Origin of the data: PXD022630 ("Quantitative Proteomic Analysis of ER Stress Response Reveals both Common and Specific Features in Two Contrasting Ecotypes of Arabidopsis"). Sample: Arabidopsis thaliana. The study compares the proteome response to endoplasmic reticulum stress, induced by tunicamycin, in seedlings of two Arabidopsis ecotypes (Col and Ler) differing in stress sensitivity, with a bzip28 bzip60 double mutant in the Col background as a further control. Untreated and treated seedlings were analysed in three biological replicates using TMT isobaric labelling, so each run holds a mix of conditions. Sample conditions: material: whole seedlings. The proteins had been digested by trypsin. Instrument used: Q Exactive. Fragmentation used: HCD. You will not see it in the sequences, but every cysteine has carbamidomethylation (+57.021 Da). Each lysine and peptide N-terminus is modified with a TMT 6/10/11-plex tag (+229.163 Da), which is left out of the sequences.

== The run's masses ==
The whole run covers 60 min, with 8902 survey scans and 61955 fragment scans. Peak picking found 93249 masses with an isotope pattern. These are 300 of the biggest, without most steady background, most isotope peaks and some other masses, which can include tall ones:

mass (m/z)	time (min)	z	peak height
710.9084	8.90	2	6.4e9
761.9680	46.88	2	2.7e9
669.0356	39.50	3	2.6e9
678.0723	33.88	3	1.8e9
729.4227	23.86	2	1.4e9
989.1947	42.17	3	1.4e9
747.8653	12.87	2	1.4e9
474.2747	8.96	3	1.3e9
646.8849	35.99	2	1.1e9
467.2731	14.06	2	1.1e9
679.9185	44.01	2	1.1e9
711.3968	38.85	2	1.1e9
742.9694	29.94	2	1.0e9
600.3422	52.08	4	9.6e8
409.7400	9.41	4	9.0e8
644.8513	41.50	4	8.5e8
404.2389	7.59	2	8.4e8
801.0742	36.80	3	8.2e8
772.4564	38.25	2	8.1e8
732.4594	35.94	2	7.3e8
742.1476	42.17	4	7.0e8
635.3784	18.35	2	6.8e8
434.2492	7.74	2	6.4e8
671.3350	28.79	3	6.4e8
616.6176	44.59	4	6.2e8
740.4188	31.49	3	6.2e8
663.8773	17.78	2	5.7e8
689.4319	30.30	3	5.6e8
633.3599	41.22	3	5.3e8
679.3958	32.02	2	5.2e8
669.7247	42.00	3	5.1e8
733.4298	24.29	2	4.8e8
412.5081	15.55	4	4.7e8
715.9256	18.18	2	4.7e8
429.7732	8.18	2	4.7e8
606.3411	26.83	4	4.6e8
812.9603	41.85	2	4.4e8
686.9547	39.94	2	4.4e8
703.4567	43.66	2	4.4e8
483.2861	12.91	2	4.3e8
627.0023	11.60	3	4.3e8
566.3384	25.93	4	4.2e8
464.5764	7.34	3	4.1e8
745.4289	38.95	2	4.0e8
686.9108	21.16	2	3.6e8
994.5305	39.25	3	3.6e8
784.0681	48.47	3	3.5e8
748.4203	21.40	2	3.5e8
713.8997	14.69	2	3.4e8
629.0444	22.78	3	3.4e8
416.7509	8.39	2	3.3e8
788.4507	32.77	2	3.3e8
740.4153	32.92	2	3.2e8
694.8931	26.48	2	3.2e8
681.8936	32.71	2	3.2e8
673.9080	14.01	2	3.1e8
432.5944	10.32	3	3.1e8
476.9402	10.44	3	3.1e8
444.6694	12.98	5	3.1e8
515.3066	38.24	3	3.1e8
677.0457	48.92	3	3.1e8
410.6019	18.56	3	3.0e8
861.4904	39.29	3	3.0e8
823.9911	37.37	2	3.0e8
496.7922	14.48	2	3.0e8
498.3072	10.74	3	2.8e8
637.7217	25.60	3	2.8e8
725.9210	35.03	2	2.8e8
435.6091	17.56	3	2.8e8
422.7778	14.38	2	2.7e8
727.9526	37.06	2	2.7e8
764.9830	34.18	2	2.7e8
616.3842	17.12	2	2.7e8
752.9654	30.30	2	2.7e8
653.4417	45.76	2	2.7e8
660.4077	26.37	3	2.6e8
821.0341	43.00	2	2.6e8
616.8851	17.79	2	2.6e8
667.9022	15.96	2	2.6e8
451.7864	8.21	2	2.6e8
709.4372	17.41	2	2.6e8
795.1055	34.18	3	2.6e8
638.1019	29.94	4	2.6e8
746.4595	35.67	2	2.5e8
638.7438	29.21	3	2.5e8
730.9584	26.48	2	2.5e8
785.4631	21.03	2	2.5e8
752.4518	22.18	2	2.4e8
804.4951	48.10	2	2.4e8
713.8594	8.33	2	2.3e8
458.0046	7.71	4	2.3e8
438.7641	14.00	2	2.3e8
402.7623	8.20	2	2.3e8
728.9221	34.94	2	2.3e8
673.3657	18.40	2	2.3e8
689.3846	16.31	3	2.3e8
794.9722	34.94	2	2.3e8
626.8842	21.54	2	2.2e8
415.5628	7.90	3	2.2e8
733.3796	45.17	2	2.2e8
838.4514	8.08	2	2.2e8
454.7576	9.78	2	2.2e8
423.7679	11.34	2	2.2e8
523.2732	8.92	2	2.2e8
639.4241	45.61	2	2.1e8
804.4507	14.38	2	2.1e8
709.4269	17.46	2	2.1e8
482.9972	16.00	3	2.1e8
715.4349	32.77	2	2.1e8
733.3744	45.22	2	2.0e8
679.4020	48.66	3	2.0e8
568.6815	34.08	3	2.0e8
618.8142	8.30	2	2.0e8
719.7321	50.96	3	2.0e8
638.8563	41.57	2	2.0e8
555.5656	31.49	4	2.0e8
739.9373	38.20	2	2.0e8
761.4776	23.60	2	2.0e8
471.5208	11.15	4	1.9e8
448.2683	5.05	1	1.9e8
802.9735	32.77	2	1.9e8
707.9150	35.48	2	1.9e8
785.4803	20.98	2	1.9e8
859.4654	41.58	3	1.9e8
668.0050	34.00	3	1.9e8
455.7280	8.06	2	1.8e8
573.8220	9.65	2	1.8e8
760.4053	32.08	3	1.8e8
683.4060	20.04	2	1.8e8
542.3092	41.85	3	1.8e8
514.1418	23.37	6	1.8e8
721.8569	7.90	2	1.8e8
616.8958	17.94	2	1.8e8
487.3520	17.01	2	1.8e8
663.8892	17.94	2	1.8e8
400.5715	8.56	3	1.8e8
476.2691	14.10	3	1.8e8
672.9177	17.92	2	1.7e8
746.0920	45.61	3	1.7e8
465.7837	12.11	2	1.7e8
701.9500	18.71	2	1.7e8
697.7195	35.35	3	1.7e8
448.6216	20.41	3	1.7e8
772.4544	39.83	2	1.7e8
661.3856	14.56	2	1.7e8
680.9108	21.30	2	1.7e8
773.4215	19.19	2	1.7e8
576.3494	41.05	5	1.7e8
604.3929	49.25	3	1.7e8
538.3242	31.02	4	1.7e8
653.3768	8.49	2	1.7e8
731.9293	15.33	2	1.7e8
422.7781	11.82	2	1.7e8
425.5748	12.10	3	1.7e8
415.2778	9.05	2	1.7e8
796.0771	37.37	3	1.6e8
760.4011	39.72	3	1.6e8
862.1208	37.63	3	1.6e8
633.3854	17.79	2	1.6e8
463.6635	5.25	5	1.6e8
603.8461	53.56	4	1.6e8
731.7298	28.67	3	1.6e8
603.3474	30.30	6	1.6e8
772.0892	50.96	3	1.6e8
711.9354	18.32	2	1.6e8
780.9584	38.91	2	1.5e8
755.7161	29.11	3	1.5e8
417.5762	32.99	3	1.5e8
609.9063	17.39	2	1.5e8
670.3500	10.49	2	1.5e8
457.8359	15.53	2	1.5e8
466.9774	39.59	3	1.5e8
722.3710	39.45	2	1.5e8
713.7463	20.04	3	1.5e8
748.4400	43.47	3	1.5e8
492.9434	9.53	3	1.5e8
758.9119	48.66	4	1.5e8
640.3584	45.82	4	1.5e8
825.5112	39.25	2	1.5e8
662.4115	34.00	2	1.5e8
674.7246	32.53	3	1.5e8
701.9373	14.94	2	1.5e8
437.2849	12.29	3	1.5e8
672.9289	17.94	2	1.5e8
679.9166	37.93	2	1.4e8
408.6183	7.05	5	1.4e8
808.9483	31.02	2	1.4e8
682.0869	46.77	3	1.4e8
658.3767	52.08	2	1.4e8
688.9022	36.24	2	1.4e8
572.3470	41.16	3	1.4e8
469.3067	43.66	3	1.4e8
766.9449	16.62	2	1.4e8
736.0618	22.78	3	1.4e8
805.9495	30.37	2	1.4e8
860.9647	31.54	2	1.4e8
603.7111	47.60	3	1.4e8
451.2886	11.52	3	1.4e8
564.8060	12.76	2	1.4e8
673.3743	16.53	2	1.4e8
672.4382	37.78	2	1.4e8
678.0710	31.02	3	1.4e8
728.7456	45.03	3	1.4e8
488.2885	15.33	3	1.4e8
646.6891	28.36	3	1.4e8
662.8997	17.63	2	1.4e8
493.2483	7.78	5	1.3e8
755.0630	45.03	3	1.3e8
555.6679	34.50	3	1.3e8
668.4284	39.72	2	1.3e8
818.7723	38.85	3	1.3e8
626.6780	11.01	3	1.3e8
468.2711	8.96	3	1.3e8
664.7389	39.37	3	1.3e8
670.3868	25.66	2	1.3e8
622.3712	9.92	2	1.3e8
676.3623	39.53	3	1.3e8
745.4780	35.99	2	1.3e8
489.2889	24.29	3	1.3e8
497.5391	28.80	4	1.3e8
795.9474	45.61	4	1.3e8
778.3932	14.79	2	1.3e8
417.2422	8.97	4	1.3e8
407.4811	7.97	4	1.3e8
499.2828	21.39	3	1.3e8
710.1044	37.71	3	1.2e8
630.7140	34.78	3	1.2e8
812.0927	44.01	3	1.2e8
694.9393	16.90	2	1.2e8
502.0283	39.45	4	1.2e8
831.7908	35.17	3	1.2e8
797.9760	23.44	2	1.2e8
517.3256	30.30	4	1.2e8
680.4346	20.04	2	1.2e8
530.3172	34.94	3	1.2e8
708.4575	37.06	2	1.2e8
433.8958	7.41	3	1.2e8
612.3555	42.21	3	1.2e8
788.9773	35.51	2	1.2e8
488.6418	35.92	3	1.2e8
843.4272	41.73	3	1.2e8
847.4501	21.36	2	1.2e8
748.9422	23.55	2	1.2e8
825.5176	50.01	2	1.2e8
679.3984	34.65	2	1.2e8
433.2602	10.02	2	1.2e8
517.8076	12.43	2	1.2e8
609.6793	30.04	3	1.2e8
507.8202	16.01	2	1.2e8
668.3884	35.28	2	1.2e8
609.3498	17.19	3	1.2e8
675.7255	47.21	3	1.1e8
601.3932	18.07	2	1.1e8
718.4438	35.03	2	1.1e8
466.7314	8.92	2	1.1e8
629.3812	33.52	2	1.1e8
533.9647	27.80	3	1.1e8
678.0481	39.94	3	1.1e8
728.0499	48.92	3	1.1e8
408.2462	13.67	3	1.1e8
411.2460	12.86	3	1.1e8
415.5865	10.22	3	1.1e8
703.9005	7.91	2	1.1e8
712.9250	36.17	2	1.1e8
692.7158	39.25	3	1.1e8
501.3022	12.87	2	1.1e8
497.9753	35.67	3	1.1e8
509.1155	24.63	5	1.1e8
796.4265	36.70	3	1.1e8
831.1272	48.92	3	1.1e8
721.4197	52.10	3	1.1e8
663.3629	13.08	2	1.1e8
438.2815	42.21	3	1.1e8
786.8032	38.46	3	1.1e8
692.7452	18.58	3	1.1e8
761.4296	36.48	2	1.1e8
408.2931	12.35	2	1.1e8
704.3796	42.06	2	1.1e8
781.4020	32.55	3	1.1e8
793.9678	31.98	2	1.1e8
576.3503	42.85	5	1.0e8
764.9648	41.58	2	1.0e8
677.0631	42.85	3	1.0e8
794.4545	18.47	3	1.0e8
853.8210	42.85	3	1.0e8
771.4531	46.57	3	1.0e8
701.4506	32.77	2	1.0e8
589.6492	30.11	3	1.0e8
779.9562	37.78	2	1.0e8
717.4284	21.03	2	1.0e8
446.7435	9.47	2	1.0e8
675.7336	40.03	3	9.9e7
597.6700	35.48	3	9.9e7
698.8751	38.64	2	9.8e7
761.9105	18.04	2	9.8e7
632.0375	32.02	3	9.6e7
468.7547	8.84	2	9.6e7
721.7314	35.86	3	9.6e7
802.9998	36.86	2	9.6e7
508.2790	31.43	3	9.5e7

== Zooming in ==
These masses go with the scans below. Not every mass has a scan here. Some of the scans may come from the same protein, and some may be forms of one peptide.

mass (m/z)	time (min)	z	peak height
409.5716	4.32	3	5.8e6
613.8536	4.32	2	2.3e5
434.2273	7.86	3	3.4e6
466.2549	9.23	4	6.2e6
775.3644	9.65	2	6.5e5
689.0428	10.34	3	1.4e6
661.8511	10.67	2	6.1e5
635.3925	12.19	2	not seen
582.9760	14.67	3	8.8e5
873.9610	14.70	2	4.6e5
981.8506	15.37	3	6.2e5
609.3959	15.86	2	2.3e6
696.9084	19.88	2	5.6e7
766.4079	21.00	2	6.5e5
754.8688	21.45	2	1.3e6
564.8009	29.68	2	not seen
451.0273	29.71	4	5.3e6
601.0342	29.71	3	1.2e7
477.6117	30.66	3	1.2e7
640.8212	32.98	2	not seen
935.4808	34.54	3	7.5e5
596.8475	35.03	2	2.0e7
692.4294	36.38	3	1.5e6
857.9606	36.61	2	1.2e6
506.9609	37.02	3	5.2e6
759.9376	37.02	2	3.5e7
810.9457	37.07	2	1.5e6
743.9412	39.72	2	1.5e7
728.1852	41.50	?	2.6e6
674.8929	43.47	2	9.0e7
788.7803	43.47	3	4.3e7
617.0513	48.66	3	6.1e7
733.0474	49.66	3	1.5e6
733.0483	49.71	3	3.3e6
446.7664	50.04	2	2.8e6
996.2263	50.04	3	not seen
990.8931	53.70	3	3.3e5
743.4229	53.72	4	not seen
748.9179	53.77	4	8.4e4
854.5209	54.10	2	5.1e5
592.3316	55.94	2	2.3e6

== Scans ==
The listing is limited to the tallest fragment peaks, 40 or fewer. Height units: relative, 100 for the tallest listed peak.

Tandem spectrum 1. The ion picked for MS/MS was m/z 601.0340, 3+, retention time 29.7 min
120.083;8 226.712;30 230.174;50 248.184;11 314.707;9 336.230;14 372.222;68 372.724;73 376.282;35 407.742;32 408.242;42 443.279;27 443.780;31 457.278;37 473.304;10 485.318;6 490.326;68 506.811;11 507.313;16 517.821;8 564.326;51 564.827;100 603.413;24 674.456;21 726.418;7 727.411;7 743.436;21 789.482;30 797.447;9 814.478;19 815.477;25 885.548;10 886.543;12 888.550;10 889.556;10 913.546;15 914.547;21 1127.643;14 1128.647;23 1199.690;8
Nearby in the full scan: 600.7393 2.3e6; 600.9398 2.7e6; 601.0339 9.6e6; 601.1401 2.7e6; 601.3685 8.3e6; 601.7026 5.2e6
Fragment annotation: 376.282 y1 +K; 490.326 y2 +N; 603.413 y3 +L; 674.456 y4 +A; 789.482 y5 +D; 888.550 y6 +V; 314.707 b3 2+ +RIE; 743.436 b4 +D; 372.222 b4 2+; 814.478 b5 +A; 407.742 b5 2+; 913.546 b6 +V; 457.278 b6 2+; 506.811 b7 2+ +V; 1127.643 b8 +D; 564.326 b8 2+; 473.304 y2-NH3; 797.447 b5-NH3; 885.548 a6; 230.174 cleaved tag; 889.556 y6 isotope
Assignment: RIEDAVVDALNK [0.99]
From: 3-isopropylmalate dehydrogenase 1, chloroplastic (IMDH1, Q9FMT1)

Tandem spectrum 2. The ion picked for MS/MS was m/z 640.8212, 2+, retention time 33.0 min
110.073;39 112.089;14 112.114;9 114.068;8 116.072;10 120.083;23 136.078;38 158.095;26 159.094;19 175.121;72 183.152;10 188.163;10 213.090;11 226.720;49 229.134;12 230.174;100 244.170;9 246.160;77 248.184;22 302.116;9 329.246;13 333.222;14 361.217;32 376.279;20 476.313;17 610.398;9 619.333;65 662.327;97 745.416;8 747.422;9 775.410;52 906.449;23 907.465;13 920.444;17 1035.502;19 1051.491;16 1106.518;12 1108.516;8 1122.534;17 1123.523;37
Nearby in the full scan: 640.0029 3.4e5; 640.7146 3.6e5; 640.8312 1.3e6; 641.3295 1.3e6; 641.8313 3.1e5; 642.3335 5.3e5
Fragment annotation: 175.121 y1 +R; 246.160 y2 +A; 619.333 y5 +LME; 920.444 y7 +WD; 361.217 b1 +M; 662.327 b3 +WD; 775.410 b4 +L; 906.449 b5 +M; 1035.502 b6 +E; 158.095 y1-NH3; 229.134 y2-NH3; 333.222 a1; 747.422 a4; 302.116 internal WD; 112.089 imm R-NH3; 159.094 imm W; 230.174 cleaved tag; 907.465 b5 isotope
Assignment: MWDLMEAR [0.90]
From: 5-formyltetrahydrofolate cyclo-ligase-like protein COG0212 (COG0212, Q9SRE0)

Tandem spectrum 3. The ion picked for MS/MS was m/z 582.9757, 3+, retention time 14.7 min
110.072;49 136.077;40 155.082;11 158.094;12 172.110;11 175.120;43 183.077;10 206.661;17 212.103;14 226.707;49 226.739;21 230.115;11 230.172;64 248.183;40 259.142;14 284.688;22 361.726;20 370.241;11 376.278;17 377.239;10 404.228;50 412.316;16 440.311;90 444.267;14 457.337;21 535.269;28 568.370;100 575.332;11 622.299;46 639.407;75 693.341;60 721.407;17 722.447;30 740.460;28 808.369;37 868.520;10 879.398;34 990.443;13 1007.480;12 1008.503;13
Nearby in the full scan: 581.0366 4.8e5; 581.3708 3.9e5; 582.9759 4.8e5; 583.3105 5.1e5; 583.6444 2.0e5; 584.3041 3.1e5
Fragment annotation: 175.120 y1 +R; 404.228 y4 +GAT; 535.269 y5 +M; 622.299 y6 +S; 693.341 y7 +A; 808.369 y8 +D; 879.398 y9 +A; 440.311 b2 +PL; 568.370 b3 +Q; 639.407 b4 +A; 740.460 b5 +T; 868.520 b6 +Q; 158.094 y1-NH3; 259.142 y2-NH3; 990.443 y10-NH3; 722.447 b5-H2O; 412.316 a2; 212.103 internal TQ-H2O; 230.115 internal TQ; 230.172 cleaved tag
Assignment: PLQATQADASMGATR [0.99]
From: Cell division protein FtsZ homolog 2-2, chloroplastic (FTSZ2-2, Q9LXJ0)

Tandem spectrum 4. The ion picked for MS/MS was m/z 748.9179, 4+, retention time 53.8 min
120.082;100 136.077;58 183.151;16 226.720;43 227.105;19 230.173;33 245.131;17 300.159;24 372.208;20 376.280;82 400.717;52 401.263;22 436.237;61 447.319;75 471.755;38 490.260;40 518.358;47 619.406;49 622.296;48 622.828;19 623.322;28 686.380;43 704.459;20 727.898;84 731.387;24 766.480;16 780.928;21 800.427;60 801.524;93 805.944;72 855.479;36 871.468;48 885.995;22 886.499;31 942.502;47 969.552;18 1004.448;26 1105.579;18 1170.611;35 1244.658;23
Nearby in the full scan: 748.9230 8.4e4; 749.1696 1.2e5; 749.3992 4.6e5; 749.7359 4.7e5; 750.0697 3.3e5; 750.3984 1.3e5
Fragment annotation: 376.280 y1 +K; 447.319 y2 +A; 518.358 y3 +A; 619.406 y4 +T; 766.480 y5 +F; 1244.658 y9; 622.828 y9 2+; 727.898 y11 2+ +PL; 805.944 y13 2+ +GV; 855.479 y14 2+ +V; 490.260 b2 +EM; 686.380 b4 +PV; 800.427 b6 +GG; 871.468 b7 +A; 942.502 b8 +A; 1170.611 b10 +LD; 300.159 internal ALD; 120.082 imm F; 230.173 cleaved tag; 623.322 y9 2+ isotope
Assignment: EMPVGGAALDLVGVPLPEETFTAAK and a sodium ion in place of a proton (+21.982 Da), position not fixed by the fragments [0.90]
From: 3-isopropylmalate dehydrogenase 1, chloroplastic (IMDH1, Q9FMT1)

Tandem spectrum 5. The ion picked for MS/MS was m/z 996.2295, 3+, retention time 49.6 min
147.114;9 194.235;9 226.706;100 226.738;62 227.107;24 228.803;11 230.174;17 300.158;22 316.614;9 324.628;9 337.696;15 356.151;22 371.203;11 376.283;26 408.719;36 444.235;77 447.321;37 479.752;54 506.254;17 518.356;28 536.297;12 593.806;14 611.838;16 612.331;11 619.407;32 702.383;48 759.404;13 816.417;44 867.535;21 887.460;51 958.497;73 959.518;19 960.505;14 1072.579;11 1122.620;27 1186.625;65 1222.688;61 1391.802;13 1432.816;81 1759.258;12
Relative to scan 4, the neutral mass is about 5.98 Da lighter. Shared peaks include that scan's y1, y2, y3 and y4.
Fragment annotation: 376.283 y1 +K; 447.321 y2 +A; 518.356 y3 +A; 619.407 y4 +T; 867.535 y6 +TF; 1222.688 y9 +PEE; 611.838 y9 2+; 1432.816 y11 +PL; 506.254 b2 +EM[Oxidation]; 702.383 b4 +PV; 759.404 b5 +G; 816.417 b6 +G; 887.460 b7 +A; 958.497 b8 +A; 1186.625 b10 +LD; 1122.620 b10-CH4SO; 1391.802 b13-CH4SO; 227.107 internal PE; 300.158 internal ALD; 356.151 internal PEE; 371.203 internal AALD; 230.174 cleaved tag; 612.331 y9 2+ isotope
Assignment: EM[Oxidation]PVGGAALDLVGVPLPEETFTAAK [0.99]
From: 3-isopropylmalate dehydrogenase 1, chloroplastic (IMDH1, Q9FMT1)

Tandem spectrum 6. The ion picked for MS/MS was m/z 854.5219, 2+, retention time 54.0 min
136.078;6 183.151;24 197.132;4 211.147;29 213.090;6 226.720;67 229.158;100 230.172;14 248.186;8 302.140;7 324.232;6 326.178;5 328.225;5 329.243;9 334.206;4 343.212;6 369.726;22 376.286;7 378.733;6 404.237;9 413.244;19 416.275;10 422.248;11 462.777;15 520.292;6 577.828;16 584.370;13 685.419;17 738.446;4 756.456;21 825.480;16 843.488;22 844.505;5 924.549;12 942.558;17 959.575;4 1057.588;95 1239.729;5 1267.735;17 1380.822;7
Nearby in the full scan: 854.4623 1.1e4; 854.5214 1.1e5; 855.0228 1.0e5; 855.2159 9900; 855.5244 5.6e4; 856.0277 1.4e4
Fragment annotation: 229.158 y2 +PL; 328.225 y3 +V; 329.243 b1 +V; 416.275 b2 +S; 584.370 b4 +PA; 685.419 b5 +T; 756.456 b6 +A; 843.488 b7 +S; 942.558 b8 +V; 1057.588 b9 +D; 1267.735 b11 +PL; 1380.822 b12 +I; 211.147 y2-H2O; 738.446 b6-H2O; 825.480 b7-H2O; 924.549 b8-H2O; 1239.729 a11; 197.132 internal VP; 213.090 internal DP; 302.140 internal SVD; 324.232 internal PLI; 326.178 internal DPL; 230.172 cleaved tag; 844.505 b7 isotope
Assignment: VSPATASVDPLIVPL [0.99]
From: hypothetical protein (AT9943_LOCUS22746, A0A7G2FNY5)

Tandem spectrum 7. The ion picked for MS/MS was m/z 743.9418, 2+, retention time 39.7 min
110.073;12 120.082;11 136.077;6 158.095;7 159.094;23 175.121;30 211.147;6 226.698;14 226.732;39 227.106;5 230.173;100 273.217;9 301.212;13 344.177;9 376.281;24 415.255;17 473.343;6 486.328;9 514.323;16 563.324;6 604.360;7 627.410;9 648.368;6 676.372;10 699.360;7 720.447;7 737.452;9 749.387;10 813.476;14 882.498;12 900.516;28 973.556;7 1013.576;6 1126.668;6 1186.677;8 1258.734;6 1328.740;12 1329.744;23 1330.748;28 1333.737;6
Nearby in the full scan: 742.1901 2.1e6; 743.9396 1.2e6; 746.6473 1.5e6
Fragment annotation: 175.121 y1 +R; 973.556 y8; 1186.677 y10 +NV; 301.212 b1 +A; 415.255 b2 +N; 514.323 b3 +V; 627.410 b4 +L; 813.476 b6 +DA; 900.516 b7 +S; 1126.668 b9 +IL; 158.095 y1-NH3; 344.177 y2-NH3; 882.498 b7-H2O; 273.217 a1; 486.328 a3; 159.094 imm W; 230.173 cleaved tag
Assignment: ANVLDASILWR [0.99]
From: 3-isopropylmalate dehydrogenase 1, chloroplastic (IMDH1, Q9FMT1) (or a close relative)

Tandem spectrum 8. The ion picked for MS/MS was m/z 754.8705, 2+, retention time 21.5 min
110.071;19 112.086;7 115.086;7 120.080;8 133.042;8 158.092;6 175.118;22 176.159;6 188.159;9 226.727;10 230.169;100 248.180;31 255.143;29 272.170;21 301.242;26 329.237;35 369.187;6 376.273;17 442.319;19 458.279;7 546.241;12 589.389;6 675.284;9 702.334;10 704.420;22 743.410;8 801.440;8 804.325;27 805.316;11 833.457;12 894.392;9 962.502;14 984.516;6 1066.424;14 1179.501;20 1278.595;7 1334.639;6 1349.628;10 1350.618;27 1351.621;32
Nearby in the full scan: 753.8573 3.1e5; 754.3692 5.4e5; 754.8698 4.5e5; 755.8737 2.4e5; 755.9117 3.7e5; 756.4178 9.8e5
Fragment annotation: 175.118 y1 +R; 272.170 y2 +P; 546.241 y4 +CN; 675.284 y5 +E; 804.325 y6 +E; 1066.424 y8 +FD; 1179.501 y9 +L; 329.237 b1 +V; 442.319 b2 +L; 589.389 b3 +F; 704.420 b4 +D; 833.457 b5 +E; 962.502 b6 +E; 158.092 y1-NH3; 255.143 y2-NH3; 369.187 y3-NH3; 301.242 a1; 112.086 imm R-NH3; 120.080 imm F; 133.042 imm C(cam); 230.169 cleaved tag; 805.316 y6 isotope
Assignment: VLFDEECNPR isolated at M+1 [0.90]
From: Serine/threonine-protein kinase BSK3 (BSK3, Q8W4L3) (or a close relative)

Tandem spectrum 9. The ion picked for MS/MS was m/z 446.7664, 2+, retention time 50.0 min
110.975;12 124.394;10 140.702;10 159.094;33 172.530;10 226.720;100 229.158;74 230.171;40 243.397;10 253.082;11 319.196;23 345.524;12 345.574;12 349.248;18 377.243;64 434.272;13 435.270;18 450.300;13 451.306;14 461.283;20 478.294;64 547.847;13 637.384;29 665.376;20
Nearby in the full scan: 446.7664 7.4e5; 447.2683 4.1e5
Fragment annotation: 377.243 b1 +F; 434.272 b2 +G; 349.248 a1; 230.171 cleaved tag
Assignment: FGLGGGR [0.55]
From: E3 ubiquitin-protein ligase MBR2 (MBR2, O49500), if the peptide is right

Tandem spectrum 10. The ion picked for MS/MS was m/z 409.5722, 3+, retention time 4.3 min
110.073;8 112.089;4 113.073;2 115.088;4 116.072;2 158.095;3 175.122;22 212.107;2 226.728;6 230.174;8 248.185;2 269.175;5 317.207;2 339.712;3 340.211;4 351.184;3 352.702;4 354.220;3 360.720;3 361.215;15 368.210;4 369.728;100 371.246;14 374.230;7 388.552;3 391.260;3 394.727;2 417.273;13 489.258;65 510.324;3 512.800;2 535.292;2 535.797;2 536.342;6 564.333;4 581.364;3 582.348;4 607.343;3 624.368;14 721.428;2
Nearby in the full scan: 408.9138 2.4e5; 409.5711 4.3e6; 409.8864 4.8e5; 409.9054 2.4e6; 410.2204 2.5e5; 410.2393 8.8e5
Fragment annotation: 175.122 y1 +R; 371.246 y3 +PV; 369.728 y6 2+ +PNR; 317.207 b1 +S; 374.230 b2 +G; 489.258 b3 +D; 158.095 y1-NH3; 354.220 y3-NH3; 510.324 y4-NH3; 624.368 y5-NH3; 721.428 y6-NH3; 361.215 y6-NH3 2+; 212.107 internal PN; 368.210 internal PNR; 564.333 internal PNRPV; 112.089 imm R-NH3; 230.174 cleaved tag
Assignment: SGDPNRPVR [0.99]
From: hypothetical protein (AT9943_LOCUS22746, A0A7G2FNY5)

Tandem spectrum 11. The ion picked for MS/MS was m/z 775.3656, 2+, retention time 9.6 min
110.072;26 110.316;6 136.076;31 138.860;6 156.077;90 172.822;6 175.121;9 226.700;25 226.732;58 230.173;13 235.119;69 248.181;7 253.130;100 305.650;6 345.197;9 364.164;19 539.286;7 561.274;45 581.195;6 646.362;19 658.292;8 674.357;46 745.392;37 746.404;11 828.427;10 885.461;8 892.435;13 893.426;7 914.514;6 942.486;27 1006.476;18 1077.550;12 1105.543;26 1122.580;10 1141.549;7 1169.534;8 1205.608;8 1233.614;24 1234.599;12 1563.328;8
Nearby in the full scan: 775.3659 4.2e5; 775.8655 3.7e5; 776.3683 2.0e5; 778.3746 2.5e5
Fragment annotation: 156.077 y1 +H; 253.130 y2 +P; 658.292 y6; 345.197 b1 +D; 561.274 b3 +SE; 674.357 b4 +I; 745.392 b5 +A; 892.435 b6 +M[Oxidation]; 1006.476 b8 +GG; 1169.534 b9 +Y; 235.119 y2-H2O; 364.164 y3-NH3; 828.427 b6-CH4SO; 885.461 b7-CH4SO; 942.486 b8-CH4SO; 1105.543 b9-CH4SO; 1233.614 b10-CH4SO; 646.362 a4; 1141.549 a9; 110.072 imm H; 136.076 imm Y; 230.173 cleaved tag; 746.404 b5 isotope; 893.426 b6 isotope; 1234.599 b10-CH4SO isotope
Assignment: DSEIAM[Oxidation]GGYQPH [0.90]
From: Phospholipase D alpha 1 (PLDALPHA1, Q38882)

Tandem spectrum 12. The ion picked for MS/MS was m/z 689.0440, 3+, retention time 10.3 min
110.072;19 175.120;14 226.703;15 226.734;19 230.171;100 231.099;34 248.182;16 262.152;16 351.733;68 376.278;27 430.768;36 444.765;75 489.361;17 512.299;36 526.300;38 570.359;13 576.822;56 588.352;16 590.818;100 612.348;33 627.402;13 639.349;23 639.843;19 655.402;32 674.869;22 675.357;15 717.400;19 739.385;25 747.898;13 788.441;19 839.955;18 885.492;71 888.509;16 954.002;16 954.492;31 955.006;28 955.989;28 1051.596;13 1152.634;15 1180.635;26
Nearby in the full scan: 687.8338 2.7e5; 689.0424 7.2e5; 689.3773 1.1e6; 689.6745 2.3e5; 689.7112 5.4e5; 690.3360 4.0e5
Fragment annotation: 231.099 y2 +PD; 588.352 y3 +K; 717.400 y4 +E; 788.441 y5 +A; 885.492 y6 +P; 351.733 b2 2+ +KD; 888.509 b4 +GE; 444.765 b4 2+; 1051.596 b5 +Y; 526.300 b5 2+; 1180.635 b6 +E; 590.818 b6 2+; 639.349 b7 2+ +P; 674.869 b8 2+ +A; 739.385 b9 2+ +E; 570.359 y3-H2O; 1152.634 a6; 655.402 internal PAEK; 230.171 cleaved tag; 639.843 b7 2+ isotope
Assignment: KDGEYEPAEKPD [0.90]
From: Phospholipase D alpha 1 (PLDALPHA1, Q38882)

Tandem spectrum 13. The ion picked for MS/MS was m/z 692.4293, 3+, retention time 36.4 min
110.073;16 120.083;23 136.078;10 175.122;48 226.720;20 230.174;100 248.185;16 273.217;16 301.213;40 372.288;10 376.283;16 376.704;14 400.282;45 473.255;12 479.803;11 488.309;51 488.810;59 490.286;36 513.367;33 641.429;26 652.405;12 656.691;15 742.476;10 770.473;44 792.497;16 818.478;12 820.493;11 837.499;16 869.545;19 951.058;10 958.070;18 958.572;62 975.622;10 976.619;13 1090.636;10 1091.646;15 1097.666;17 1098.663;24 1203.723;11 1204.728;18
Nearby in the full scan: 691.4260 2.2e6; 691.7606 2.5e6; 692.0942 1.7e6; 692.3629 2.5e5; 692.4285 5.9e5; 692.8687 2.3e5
Fragment annotation: 175.122 y1 +R; 490.286 y4 +PAF; 488.309 y6 2+ +QK; 1090.636 y7 +D; 1203.723 y8 +L; 301.213 b1 +A; 400.282 b2 +V; 513.367 b3 +L; 641.429 b4 +Q; 770.473 b5 +E; 869.545 b6 +V; 1097.666 b8 +LD; 473.255 y4-NH3; 273.217 a1; 372.288 a2; 742.476 a5; 120.083 imm F; 230.174 cleaved tag; 488.810 y6 2+ isotope; 1091.646 y7 isotope; 1098.663 b8 isotope; 1204.728 y8 isotope
Assignment: AVLQEVLDQKPAFR isolated at M+3 [0.98]
From: Translation initiation factor eIF2B subunit gamma (At5g19485, Q1G3F7)

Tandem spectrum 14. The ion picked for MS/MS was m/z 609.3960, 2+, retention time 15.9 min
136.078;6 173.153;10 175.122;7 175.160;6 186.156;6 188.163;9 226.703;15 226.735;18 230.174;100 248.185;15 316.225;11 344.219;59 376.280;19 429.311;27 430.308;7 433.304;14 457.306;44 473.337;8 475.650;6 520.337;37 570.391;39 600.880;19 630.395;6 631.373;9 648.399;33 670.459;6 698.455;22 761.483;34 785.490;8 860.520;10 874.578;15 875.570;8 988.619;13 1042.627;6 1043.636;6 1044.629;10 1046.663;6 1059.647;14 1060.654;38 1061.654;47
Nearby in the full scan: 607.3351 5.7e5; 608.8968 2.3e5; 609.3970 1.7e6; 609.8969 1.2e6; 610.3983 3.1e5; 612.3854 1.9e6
Fragment annotation: 376.280 y1 +K; 433.304 y2 +G; 520.337 y3 +S; 648.399 y4 +Q; 761.483 y5 +L; 874.578 y6 +L; 344.219 b1 +N; 457.306 b2 +L; 570.391 b3 +L; 698.455 b4 +Q; 785.490 b5 +S; 630.395 y4-H2O; 631.373 y4-NH3; 316.225 a1; 429.311 a2; 670.459 a4; 600.880 parent-NH3 2+; 230.174 cleaved tag; 430.308 a2 isotope; 875.570 y6 isotope
Assignment: NLLQSGK [0.99]
From: DUF7906 domain-containing protein (AXX17_At5g57430, A0A178UTU7)

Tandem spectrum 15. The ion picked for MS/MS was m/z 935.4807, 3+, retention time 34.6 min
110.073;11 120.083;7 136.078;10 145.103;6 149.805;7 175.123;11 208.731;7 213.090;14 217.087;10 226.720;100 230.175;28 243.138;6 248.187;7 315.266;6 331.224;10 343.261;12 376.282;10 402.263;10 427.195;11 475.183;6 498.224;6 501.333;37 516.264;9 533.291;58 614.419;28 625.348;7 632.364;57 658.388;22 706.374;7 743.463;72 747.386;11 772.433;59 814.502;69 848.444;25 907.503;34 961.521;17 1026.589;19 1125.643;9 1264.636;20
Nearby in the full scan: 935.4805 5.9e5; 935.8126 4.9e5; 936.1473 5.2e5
Fragment annotation: 175.123 y1 +R; 533.291 y4 +PNF; 632.364 y5 +V; 747.386 y6 +D; 848.444 y7 +T; 961.521 y8 +I; 1264.636 y11 +SSE; 331.224 b1 +T; 402.263 b2 +A; 501.333 b3 +V; 614.419 b4 +L; 743.463 b5 +E; 814.502 b6 +A; 1026.589 b8 +PD; 1125.643 b9 +V; 516.264 y4-NH3; 213.090 internal PD; 217.087 internal ES; 243.138 internal LE; 427.195 internal PDVD; 120.083 imm F; 230.175 cleaved tag
Assignment: TAVLEAPDVDNGESSEITDVPNFR [0.99]
From: Serine/threonine-protein kinase BSK3 (BSK3, Q8W4L3)

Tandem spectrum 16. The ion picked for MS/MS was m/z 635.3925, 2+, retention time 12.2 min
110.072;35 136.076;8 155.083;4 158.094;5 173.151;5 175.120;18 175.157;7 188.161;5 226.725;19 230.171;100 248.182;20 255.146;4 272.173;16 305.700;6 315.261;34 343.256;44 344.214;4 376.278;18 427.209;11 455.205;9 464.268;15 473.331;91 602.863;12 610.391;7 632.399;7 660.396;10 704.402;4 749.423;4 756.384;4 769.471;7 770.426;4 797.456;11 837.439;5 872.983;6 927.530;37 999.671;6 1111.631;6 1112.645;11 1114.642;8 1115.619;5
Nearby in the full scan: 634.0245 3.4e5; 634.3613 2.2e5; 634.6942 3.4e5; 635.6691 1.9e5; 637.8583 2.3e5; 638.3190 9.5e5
Fragment annotation: 376.278 y1 +K; 473.331 y2 +P; 610.391 y3 +H; 927.530 y6 +PGY; 464.268 y6 2+; 343.256 b1 +L; 660.396 b4 +PGY; 797.456 b5 +H; 315.261 a1; 632.399 a4; 769.471 a5; 155.083 internal PG; 455.205 internal PGYH; 110.072 imm H; 136.076 imm Y; 230.171 cleaved tag
Assignment: LPGYHPK [0.99]
From: Dehydrin ERD14 (ERD14, P42763)

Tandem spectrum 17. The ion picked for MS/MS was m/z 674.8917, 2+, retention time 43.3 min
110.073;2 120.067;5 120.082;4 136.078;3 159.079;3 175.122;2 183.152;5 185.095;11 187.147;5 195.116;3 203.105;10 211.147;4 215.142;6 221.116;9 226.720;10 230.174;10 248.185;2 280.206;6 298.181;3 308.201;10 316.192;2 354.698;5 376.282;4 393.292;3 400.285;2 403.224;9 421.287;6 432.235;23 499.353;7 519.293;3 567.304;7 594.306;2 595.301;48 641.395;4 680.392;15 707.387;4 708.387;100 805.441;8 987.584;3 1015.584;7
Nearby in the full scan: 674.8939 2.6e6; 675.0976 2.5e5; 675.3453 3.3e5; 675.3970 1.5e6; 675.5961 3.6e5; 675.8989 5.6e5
Fragment annotation: 120.067 y1 +T; 221.116 y2 +T; 641.395 y6; 432.235 b2 +SD; 595.301 b3 +Y; 708.387 b4 +L; 805.441 b5 +P; 1015.584 b7 +PI; 203.105 y2-H2O; 316.192 y3-H2O; 567.304 a3; 680.392 a4; 987.584 a7; 183.152 internal LP-CO; 187.147 internal LT-CO; 195.116 internal PP; 211.147 internal LP; 215.142 internal LT; 308.201 internal LPP; 421.287 internal LPPI; 136.078 imm Y; 230.174 cleaved tag
Assignment: SDYLPPILTT [0.99]
From: Phospholipase D alpha 1 (PLDALPHA1, Q38882)

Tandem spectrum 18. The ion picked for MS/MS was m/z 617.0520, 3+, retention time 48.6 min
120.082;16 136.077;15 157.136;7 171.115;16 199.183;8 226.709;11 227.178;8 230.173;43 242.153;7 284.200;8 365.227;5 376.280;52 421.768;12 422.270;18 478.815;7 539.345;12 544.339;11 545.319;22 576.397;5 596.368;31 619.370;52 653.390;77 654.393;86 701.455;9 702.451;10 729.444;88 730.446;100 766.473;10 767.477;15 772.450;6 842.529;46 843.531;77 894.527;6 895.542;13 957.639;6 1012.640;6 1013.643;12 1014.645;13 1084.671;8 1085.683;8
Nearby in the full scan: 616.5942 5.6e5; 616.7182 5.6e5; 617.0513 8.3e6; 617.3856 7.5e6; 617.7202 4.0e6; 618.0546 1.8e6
Fragment annotation: 376.280 y1 +K; 539.345 y2 +Y; 596.368 y3 +G; 653.390 y4 +G; 766.473 y5 +I; 894.527 y7 +GA; 545.319 b3 +LSD; 729.444 b5 +AI; 842.529 b6 +L; 1012.640 b8 +LG; 701.455 a5; 242.153 internal LGA; 284.200 internal LLG; 136.077 imm Y; 230.173 cleaved tag
Assignment: LSDAILLGAIGGYK [0.99]
From: 3-isopropylmalate dehydrogenase 1, chloroplastic (IMDH1, Q9FMT1)

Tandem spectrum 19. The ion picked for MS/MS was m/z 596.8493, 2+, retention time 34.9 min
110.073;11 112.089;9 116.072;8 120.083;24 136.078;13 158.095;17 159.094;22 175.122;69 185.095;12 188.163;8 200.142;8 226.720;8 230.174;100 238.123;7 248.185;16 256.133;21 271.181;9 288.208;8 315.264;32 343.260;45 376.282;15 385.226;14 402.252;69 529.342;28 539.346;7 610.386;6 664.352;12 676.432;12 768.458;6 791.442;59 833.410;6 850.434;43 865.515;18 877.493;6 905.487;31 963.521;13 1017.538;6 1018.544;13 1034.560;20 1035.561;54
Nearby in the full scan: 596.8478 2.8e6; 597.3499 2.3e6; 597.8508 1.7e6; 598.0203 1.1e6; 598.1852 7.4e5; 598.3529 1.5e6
Fragment annotation: 175.122 y1 +R; 288.208 y2 +L; 402.252 y3 +N; 664.352 y5 +FD; 850.434 y6 +W; 343.260 b1 +I; 529.342 b2 +W; 791.442 b4 +FD; 905.487 b5 +N; 158.095 y1-NH3; 271.181 y2-NH3; 385.226 y3-NH3; 833.410 y6-NH3; 315.264 a1; 877.493 a5; 112.089 imm R-NH3; 120.083 imm F; 159.094 imm W; 230.174 cleaved tag
Assignment: IWFDNLR [0.99]
From: Acyl-coenzyme A oxidase 3, peroxisomal (ACX3, P0CZ23) (or a close relative)

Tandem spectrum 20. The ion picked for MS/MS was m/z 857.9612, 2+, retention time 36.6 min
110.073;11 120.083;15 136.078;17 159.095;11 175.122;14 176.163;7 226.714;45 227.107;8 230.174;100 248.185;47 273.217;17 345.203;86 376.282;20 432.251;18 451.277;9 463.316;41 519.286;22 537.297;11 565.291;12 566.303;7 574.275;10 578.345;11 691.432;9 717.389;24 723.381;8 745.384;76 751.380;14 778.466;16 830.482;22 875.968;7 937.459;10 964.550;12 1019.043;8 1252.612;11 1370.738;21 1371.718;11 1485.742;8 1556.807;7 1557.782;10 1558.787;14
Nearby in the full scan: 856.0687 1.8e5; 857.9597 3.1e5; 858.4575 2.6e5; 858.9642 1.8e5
Fragment annotation: 376.282 y1 +K; 463.316 y2 +S; 578.345 y3 +D; 691.432 y4 +L; 778.466 y5 +S; 964.550 y6 +W; 1370.738 y9 +GYW; 345.203 b1 +N[Deamidated]; 565.291 b3 +GY; 751.380 b4 +W; 937.459 b5 +W; 1252.612 b8 +SLD; 537.297 a3; 723.381 a4; 136.078 imm Y; 159.095 imm W; 230.174 cleaved tag; 566.303 b3 isotope
Assignment: N[Deamidated]GYWWSLDSK [0.99]
From: Dipeptidyl peptidase IV-like protein (MOP9.8, Q9FNF6)

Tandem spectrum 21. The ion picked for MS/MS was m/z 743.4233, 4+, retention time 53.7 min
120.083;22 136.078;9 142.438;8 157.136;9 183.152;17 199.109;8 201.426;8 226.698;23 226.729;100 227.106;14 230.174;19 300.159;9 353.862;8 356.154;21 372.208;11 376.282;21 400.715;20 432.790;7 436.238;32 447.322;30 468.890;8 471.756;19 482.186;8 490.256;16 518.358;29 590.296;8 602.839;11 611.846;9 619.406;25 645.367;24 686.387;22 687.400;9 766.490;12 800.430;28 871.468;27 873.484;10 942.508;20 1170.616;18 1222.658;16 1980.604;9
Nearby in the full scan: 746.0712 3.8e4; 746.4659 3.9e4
Compared with scan 5, the neutral mass is about 16.00 Da lighter. Recurring here: that scan's y1, y2, y3, y4 and y9 2+. Shifted by that mass: scan 5's b2 to 490.256, b4 to 686.387, b6 to 800.430, b7 to 871.468, b8 to 942.508.
Fragment annotation: 376.282 y1 +K; 447.322 y2 +A; 518.358 y3 +A; 619.406 y4 +T; 766.490 y5 +F; 1222.658 y9; 611.846 y9 2+; 490.256 b2 +EM; 686.387 b4 +PV; 800.430 b6 +GG; 871.468 b7 +A; 942.508 b8 +A; 1170.616 b10 +LD; 602.839 y9-H2O 2+; 199.109 internal PE-CO; 227.106 internal PE; 300.159 internal ALD; 356.154 internal PEE; 120.083 imm F; 230.174 cleaved tag; 687.400 b4 isotope
Assignment: EMPVGGAALDLVGVPLPEETFTAAK [0.99]
From: 3-isopropylmalate dehydrogenase 1, chloroplastic (IMDH1, Q9FMT1)

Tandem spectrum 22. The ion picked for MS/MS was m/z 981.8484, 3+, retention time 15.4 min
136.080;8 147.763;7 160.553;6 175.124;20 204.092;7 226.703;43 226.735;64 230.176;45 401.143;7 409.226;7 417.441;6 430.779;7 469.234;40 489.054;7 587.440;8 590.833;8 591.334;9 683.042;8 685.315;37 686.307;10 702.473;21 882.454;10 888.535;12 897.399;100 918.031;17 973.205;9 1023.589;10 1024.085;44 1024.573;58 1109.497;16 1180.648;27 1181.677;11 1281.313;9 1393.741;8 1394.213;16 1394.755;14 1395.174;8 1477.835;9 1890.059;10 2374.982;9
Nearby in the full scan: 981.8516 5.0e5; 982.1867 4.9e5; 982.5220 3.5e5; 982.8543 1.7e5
Fragment annotation: 175.124 y1 +R; 469.234 y3 +YM; 685.315 y5 +TD; 897.399 y7 +PD; 1109.497 y9 +PD; 882.454 y13 2+; 587.440 b1 +K; 702.473 b2 +D; 888.535 b4 +GE; 1180.648 b6 +YE; 590.833 b6 2+; 918.031 b10 2+; 1024.085 b12 2+ +PD; 136.080 imm Y; 230.176 cleaved tag; 591.334 b6 2+ isotope; 686.307 y5 isotope; 1024.573 b12 2+ isotope
Assignment: KDGEYEPAEKPDPDTDYMR [0.99]
From: Phospholipase D alpha 1 (PLDALPHA1, Q38882)

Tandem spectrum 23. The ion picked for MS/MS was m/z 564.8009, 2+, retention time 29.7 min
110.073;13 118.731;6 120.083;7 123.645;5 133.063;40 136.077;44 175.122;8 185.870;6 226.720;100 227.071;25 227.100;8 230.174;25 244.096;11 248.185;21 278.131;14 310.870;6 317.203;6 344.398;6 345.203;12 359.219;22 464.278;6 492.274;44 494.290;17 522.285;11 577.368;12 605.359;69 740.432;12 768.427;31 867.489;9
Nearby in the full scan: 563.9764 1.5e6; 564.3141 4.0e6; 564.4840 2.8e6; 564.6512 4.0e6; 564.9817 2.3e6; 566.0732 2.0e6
Fragment annotation: 133.063 y1 +N; 345.203 b1 +D; 492.274 b2 +F; 605.359 b3 +I; 768.427 b4 +Y; 867.489 b5 +V; 244.096 y2-H2O; 317.203 a1; 464.278 a2; 577.368 a3; 740.432 a4; 120.083 imm F; 136.077 imm Y; 230.174 cleaved tag
Assignment: DFIYVEN [0.99]
From: Phospholipase D alpha 1 (PLDALPHA1, Q38882)

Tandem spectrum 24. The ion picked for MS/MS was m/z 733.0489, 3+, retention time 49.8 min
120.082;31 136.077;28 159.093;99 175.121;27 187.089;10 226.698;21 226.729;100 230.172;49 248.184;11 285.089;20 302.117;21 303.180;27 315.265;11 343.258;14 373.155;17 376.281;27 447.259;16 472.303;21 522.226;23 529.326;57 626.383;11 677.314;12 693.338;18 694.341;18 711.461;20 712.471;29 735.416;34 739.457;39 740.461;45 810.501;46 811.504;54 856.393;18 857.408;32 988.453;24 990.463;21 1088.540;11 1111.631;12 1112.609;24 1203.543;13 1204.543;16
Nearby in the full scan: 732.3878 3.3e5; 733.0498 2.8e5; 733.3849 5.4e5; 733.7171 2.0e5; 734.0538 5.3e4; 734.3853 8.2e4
Fragment annotation: 175.121 y1 +R; 303.180 y2 +Q; 693.338 y5 +NFE; 856.393 y6 +Y; 343.258 b1 +L; 472.303 b2 +E; 529.326 b3 +G; 626.383 b4 +P; 739.457 b5 +I; 810.501 b6 +A; 1111.631 b8 +WD; 315.265 a1; 711.461 a5; 302.117 internal WD; 373.155 internal AWD; 120.082 imm F; 136.077 imm Y; 159.093 imm W; 230.172 cleaved tag
Assignment: LEGPIAWDVMYNFEQR [0.99]
From: Phospholipase D alpha 1 (PLDALPHA1, Q38882)

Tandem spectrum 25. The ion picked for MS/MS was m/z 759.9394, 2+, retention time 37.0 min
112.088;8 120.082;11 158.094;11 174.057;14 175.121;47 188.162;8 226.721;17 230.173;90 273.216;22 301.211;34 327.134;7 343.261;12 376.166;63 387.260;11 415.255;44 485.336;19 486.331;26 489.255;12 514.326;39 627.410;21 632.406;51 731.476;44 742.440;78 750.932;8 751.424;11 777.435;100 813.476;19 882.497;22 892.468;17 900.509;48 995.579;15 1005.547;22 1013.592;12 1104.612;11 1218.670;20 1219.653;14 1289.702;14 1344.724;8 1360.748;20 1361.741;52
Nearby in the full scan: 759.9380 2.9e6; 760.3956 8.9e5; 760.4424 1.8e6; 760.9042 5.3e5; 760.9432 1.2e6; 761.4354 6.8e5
Compared with scan 7, the neutral mass is about 32.00 Da heavier. Shared peaks include scan 7's b1, b2, b3, b4, b6, b7 and y1. Moved by the same mass: that scan's y8 to 1005.547, y10 to 1218.670.
Fragment annotation: 175.121 y1 +R; 777.435 y6; 892.468 y7 +D; 1005.547 y8 +L; 1104.612 y9 +V; 1218.670 y10 +N; 301.211 b1 +A; 415.255 b2 +N; 514.326 b3 +V; 627.410 b4 +L; 742.440 b5 +D; 813.476 b6 +A; 900.509 b7 +S; 1013.592 b8 +I; 158.094 y1-NH3; 376.166 y2-NH3; 489.255 y3-NH3; 882.497 b7-H2O; 995.579 b8-H2O; 273.216 a1; 387.260 a2; 486.331 a3; 750.932 parent-H2O 2+; 751.424 parent-NH3 2+; 112.088 imm R-NH3; 230.173 cleaved tag; 1219.653 y10 isotope
Assignment: ANVLDASILW[Dioxidation]R [0.90]
From: 3-isopropylmalate dehydrogenase 1, chloroplastic (IMDH1, Q9FMT1) (or a close relative)

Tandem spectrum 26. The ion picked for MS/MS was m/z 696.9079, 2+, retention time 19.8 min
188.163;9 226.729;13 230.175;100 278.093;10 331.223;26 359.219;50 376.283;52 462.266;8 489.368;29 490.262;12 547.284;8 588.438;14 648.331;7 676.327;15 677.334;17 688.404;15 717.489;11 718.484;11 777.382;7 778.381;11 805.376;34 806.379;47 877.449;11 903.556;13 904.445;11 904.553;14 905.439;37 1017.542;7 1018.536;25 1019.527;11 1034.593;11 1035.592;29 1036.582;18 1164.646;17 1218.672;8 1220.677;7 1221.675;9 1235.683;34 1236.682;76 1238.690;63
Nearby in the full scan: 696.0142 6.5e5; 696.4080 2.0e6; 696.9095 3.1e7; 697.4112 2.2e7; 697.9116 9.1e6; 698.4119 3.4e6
Fragment annotation: 376.283 y1 +K; 489.368 y2 +L; 588.438 y3 +V; 717.489 y4 +E; 903.556 y6 +GE; 1034.593 y7 +M; 359.219 b1 +E; 490.262 b2 +M; 547.284 b3 +G; 676.327 b4 +E; 805.376 b5 +E; 904.445 b6 +V; 331.223 a1; 462.266 a2; 648.331 a4; 777.382 a5; 230.175 cleaved tag; 904.553 y6 isotope
Assignment: EMGEEVLK [0.99]
From: 3-isopropylmalate dehydrogenase 1, chloroplastic (IMDH1, Q9FMT1) (or a close relative)

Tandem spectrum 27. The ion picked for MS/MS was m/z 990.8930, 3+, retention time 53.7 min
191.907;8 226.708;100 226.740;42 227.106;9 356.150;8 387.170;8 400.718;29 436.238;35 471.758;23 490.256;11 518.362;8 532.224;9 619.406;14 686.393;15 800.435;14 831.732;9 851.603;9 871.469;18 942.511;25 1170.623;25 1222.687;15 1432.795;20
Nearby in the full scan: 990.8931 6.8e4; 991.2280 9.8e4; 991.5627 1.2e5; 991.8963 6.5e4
The same neutral mass as scan 21, in a different charge state and at about the same time. Shared peaks include that scan's b2, b4, b6, b7, b8, b10, y3 and y4.
Fragment annotation: 518.362 y3 +AAK; 619.406 y4 +T; 1222.687 y9; 1432.795 y11 +PL; 490.256 b2 +EM; 686.393 b4 +PV; 800.435 b6 +GG; 871.469 b7 +A; 942.511 b8 +A; 1170.623 b10 +LD; 356.150 internal PEE
Assignment: EMPVGGAALDLVGVPLPEETFTAAK [0.90]
From: 3-isopropylmalate dehydrogenase 1, chloroplastic (IMDH1, Q9FMT1)

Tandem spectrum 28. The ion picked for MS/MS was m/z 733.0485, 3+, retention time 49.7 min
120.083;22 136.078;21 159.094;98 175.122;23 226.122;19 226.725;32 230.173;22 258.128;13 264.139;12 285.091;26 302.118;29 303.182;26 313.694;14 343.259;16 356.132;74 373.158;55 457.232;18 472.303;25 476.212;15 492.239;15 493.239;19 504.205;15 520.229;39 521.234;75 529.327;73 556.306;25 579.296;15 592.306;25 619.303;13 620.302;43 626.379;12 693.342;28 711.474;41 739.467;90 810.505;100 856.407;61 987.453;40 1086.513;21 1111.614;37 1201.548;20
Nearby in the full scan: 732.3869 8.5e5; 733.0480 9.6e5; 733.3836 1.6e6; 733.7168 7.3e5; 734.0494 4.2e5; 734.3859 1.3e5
Same precursor as scan 24 and at about the same time. Recurring here: scan 24's b4, b5, b6, b8, y1, y2, y5 and y6.
Fragment annotation: 175.122 y1 +R; 303.182 y2 +Q; 579.296 y4 +FE; 693.342 y5 +N; 856.407 y6 +Y; 987.453 y7 +M; 1086.513 y8 +V; 1201.548 y9 +D; 343.259 b1 +L; 472.303 b2 +E; 529.327 b3 +G; 626.379 b4 +P; 739.467 b5 +I; 810.505 b6 +A; 1111.614 b8 +WD; 711.474 a5; 258.128 internal AW; 302.118 internal WD; 373.158 internal AWD; 120.083 imm F; 136.078 imm Y; 159.094 imm W; 230.173 cleaved tag
Assignment: LEGPIAWDVMYNFEQR [0.99]
From: Phospholipase D alpha 1 (PLDALPHA1, Q38882)

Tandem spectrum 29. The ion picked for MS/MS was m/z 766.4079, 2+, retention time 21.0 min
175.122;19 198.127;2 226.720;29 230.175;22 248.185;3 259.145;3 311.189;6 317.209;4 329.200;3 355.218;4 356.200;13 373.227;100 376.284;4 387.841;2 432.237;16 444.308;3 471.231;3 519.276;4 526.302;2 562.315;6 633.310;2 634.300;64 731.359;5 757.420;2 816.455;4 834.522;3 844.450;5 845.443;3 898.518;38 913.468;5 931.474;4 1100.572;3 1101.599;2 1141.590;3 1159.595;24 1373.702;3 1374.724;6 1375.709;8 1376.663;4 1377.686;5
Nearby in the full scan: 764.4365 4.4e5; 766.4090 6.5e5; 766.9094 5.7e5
Fragment annotation: 175.122 y1 +R; 373.227 y3 +PT; 898.518 y8; 1100.572 y10 +SD; 317.209 b1 +S; 432.237 b2 +D; 519.276 b3 +S; 634.300 b4 +D; 731.359 b5 +P; 844.450 b6 +L; 931.474 b7 +S; 1159.595 b9 +LD; 259.145 y2-NH3; 355.218 y3-H2O; 356.200 y3-NH3; 471.231 y4-NH3; 913.468 b7-H2O; 1141.590 b9-H2O; 816.455 a6; 526.302 internal PLSLD; 230.175 cleaved tag; 845.443 b6 isotope
Assignment: SDSDPLSLDPTR [0.99]
From: Flavin-containing monooxygenase FMO GS-OX3 (FMOGS-OX3, Q9SXE1)

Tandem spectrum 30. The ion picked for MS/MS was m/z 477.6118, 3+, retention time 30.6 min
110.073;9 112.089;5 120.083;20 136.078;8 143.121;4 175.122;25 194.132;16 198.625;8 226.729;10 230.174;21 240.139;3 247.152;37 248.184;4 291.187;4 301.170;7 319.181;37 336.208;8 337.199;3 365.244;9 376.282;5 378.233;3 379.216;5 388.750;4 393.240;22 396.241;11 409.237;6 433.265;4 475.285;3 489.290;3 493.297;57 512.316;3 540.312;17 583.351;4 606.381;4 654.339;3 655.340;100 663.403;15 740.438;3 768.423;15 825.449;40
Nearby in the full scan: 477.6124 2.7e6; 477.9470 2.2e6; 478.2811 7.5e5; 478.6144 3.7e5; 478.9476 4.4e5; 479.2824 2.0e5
Fragment annotation: 376.282 y1 +K; 663.403 y4 +ATD; 388.750 y5 2+ +I; 540.312 b2 +FY; 655.340 b3 +D; 768.423 b4 +I; 512.316 a2; 740.438 a4; 120.083 imm F; 136.078 imm Y; 230.174 cleaved tag
Assignment: FYDIATDK [0.60]
From: Uncharacterized protein (AXX17_At3g33050, A0A178VKS6), if the peptide is right

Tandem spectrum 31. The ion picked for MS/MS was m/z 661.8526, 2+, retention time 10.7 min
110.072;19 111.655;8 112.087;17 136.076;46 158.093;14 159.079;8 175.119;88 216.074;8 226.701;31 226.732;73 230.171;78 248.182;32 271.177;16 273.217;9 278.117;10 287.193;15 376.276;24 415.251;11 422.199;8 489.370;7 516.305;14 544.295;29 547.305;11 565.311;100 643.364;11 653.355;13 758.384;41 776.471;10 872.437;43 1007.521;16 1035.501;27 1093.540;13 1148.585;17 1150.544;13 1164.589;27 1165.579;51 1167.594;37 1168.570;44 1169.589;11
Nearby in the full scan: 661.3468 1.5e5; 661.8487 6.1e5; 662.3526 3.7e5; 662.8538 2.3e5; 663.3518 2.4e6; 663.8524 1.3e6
Fragment annotation: 175.119 y1 +R; 565.311 y5; 287.193 b1 +G; 415.251 b2 +Q; 544.295 b3 +E; 643.364 b4 +V; 758.384 b5 +D; 872.437 b7 +GG; 1035.501 b8 +Y; 1148.585 b9 +L; 158.093 y1-NH3; 271.177 y2-NH3; 516.305 a3; 278.117 internal GGY; 112.087 imm R-NH3; 136.076 imm Y; 230.171 cleaved tag
Assignment: GQEVDGGYLR [0.99]
From: Flavin-containing monooxygenase FMO GS-OX3 (FMOGS-OX3, Q9SXE1)

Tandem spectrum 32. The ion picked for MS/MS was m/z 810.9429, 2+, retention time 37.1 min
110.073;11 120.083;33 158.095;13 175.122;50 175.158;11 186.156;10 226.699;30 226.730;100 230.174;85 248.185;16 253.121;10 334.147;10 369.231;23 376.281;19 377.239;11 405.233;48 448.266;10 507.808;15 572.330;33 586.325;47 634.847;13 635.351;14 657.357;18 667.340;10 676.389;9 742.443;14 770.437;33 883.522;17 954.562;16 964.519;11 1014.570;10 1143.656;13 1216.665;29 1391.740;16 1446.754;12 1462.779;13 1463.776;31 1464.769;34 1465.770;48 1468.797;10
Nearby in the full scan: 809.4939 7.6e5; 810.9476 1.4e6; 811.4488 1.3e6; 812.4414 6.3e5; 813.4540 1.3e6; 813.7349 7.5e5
Fragment annotation: 175.122 y1 +R; 405.233 y3 +MV; 667.340 y5 +FD; 964.519 y8 +ILA; 657.357 b4; 770.437 b5 +I; 883.522 b6 +L; 954.562 b7 +A; 1216.665 b9 +FD; 1446.754 b11 +MV; 158.095 y1-NH3; 742.443 a5; 334.147 internal AFD; 120.083 imm F; 230.174 cleaved tag
Assignment: PSENILAFDMVR [0.99]
From: DUF7906 domain-containing protein (AXX17_At5g57430, A0A178UTU7)

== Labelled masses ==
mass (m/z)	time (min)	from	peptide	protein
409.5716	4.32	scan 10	SGDPNRPVR	hypothetical protein (A0A7G2FNY5)
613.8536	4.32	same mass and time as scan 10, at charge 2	SGDPNRPVR	hypothetical protein (A0A7G2FNY5)
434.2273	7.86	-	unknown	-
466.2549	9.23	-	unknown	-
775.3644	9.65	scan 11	DSEIAM[Oxidation]GGYQPH	PLDALPHA1
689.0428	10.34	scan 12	KDGEYEPAEKPD	PLDALPHA1
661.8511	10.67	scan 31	GQEVDGGYLR	FMOGS-OX3
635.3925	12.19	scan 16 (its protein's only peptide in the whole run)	LPGYHPK	ERD14 (rests on one peptide)
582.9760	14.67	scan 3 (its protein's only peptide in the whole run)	PLQATQADASMGATR	FTSZ2-2 (rests on one peptide)
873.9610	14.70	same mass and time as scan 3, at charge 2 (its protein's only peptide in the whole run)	PLQATQADASMGATR	FTSZ2-2 (rests on one peptide)
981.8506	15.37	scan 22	KDGEYEPAEKPDPDTDYMR	PLDALPHA1
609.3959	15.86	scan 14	NLLQSGK	DUF7906 domain-containing protein (A0A178UTU7)
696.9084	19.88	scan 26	EMGEEVLK	IMDH1 (or a close relative)
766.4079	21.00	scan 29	SDSDPLSLDPTR	FMOGS-OX3
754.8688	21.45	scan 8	VLFDEECNPR isolated at M+1	BSK3 (or a close relative)
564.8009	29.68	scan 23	DFIYVEN	PLDALPHA1
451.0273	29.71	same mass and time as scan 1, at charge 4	RIEDAVVDALNK	IMDH1
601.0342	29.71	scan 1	RIEDAVVDALNK	IMDH1
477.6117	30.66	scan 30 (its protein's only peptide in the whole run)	FYDIATDK (uncertain)	Uncharacterized protein (A0A178VKS6), if the peptide is right (rests on one peptide)
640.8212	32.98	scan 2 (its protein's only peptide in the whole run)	MWDLMEAR	COG0212 (rests on one peptide)
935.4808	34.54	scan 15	TAVLEAPDVDNGESSEITDVPNFR	BSK3
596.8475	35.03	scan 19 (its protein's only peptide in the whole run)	IWFDNLR	ACX3 (or a close relative) (rests on one peptide)
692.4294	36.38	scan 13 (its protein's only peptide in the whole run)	AVLQEVLDQKPAFR isolated at M+3	Translation initiation factor eIF2B subunit gamma (Q1G3F7) (rests on one peptide)
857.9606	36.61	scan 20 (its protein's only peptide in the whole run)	N[Deamidated]GYWWSLDSK	MOP9.8 (rests on one peptide)
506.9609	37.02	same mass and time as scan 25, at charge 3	ANVLDASILW[Dioxidation]R	IMDH1 (or a close relative)
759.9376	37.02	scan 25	ANVLDASILW[Dioxidation]R	IMDH1 (or a close relative)
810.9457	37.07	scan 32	PSENILAFDMVR	DUF7906 domain-containing protein (A0A178UTU7)
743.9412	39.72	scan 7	ANVLDASILWR	IMDH1 (or a close relative)
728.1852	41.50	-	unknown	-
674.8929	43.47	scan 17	SDYLPPILTT	PLDALPHA1
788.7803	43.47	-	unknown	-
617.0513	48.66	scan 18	LSDAILLGAIGGYK	IMDH1
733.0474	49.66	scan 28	LEGPIAWDVMYNFEQR	PLDALPHA1
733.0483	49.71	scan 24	LEGPIAWDVMYNFEQR	PLDALPHA1
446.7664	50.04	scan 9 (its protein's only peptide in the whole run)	FGLGGGR (uncertain)	MBR2, if the peptide is right (rests on one peptide)
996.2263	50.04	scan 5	EM[Oxidation]PVGGAALDLVGVPLPEETFTAAK	IMDH1
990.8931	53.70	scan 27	EMPVGGAALDLVGVPLPEETFTAAK	IMDH1
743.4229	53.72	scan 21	EMPVGGAALDLVGVPLPEETFTAAK	IMDH1
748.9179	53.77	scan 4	EMPVGGAALDLVGVPLPEETFTAAK + a sodium ion in place of a proton (+21.982 Da) (site open)	IMDH1
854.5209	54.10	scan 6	VSPATASVDPLIVPL	hypothetical protein (A0A7G2FNY5)
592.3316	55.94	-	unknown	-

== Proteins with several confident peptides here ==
- Scans 1, 4, 5, 7, 18, 21, 25, 26 and 27: 5 peptides of 3-isopropylmalate dehydrogenase 1, chloroplastic (IMDH1, Q9FMT1). These scans cover residues 84-122, 237-247, 362-373 and 392-399 of its 409 residues. 2 of the peptides could also come from a close relative.
- Scans 6 and 10: 2 peptides of hypothetical protein (AT9943_LOCUS22746, A0A7G2FNY5). These scans cover residues 11-25 and 291-299 of its 452 residues.
- Scans 8 and 15: 2 peptides of Serine/threonine-protein kinase BSK3 (BSK3, Q8W4L3). These scans cover residues 18-41 and 186-195 of its 489 residues. 1 of the peptides could also come from a close relative.
- Scans 11, 12, 17, 22, 23, 24 and 28: 6 peptides of Phospholipase D alpha 1 (PLDALPHA1, Q38882). These scans cover residues 412-427, 515-521, 631-649, 689-700 and 801-810 of its 810 residues.
- Scans 14 and 32: 2 peptides of DUF7906 domain-containing protein (AXX17_At5g57430, A0A178UTU7). These scans cover residues 279-297 of its 945 residues.
- Scans 29 and 31: 2 peptides of Flavin-containing monooxygenase FMO GS-OX3 (FMOGS-OX3, Q9SXE1). These scans cover residues 55-66 and 410-419 of its 462 residues.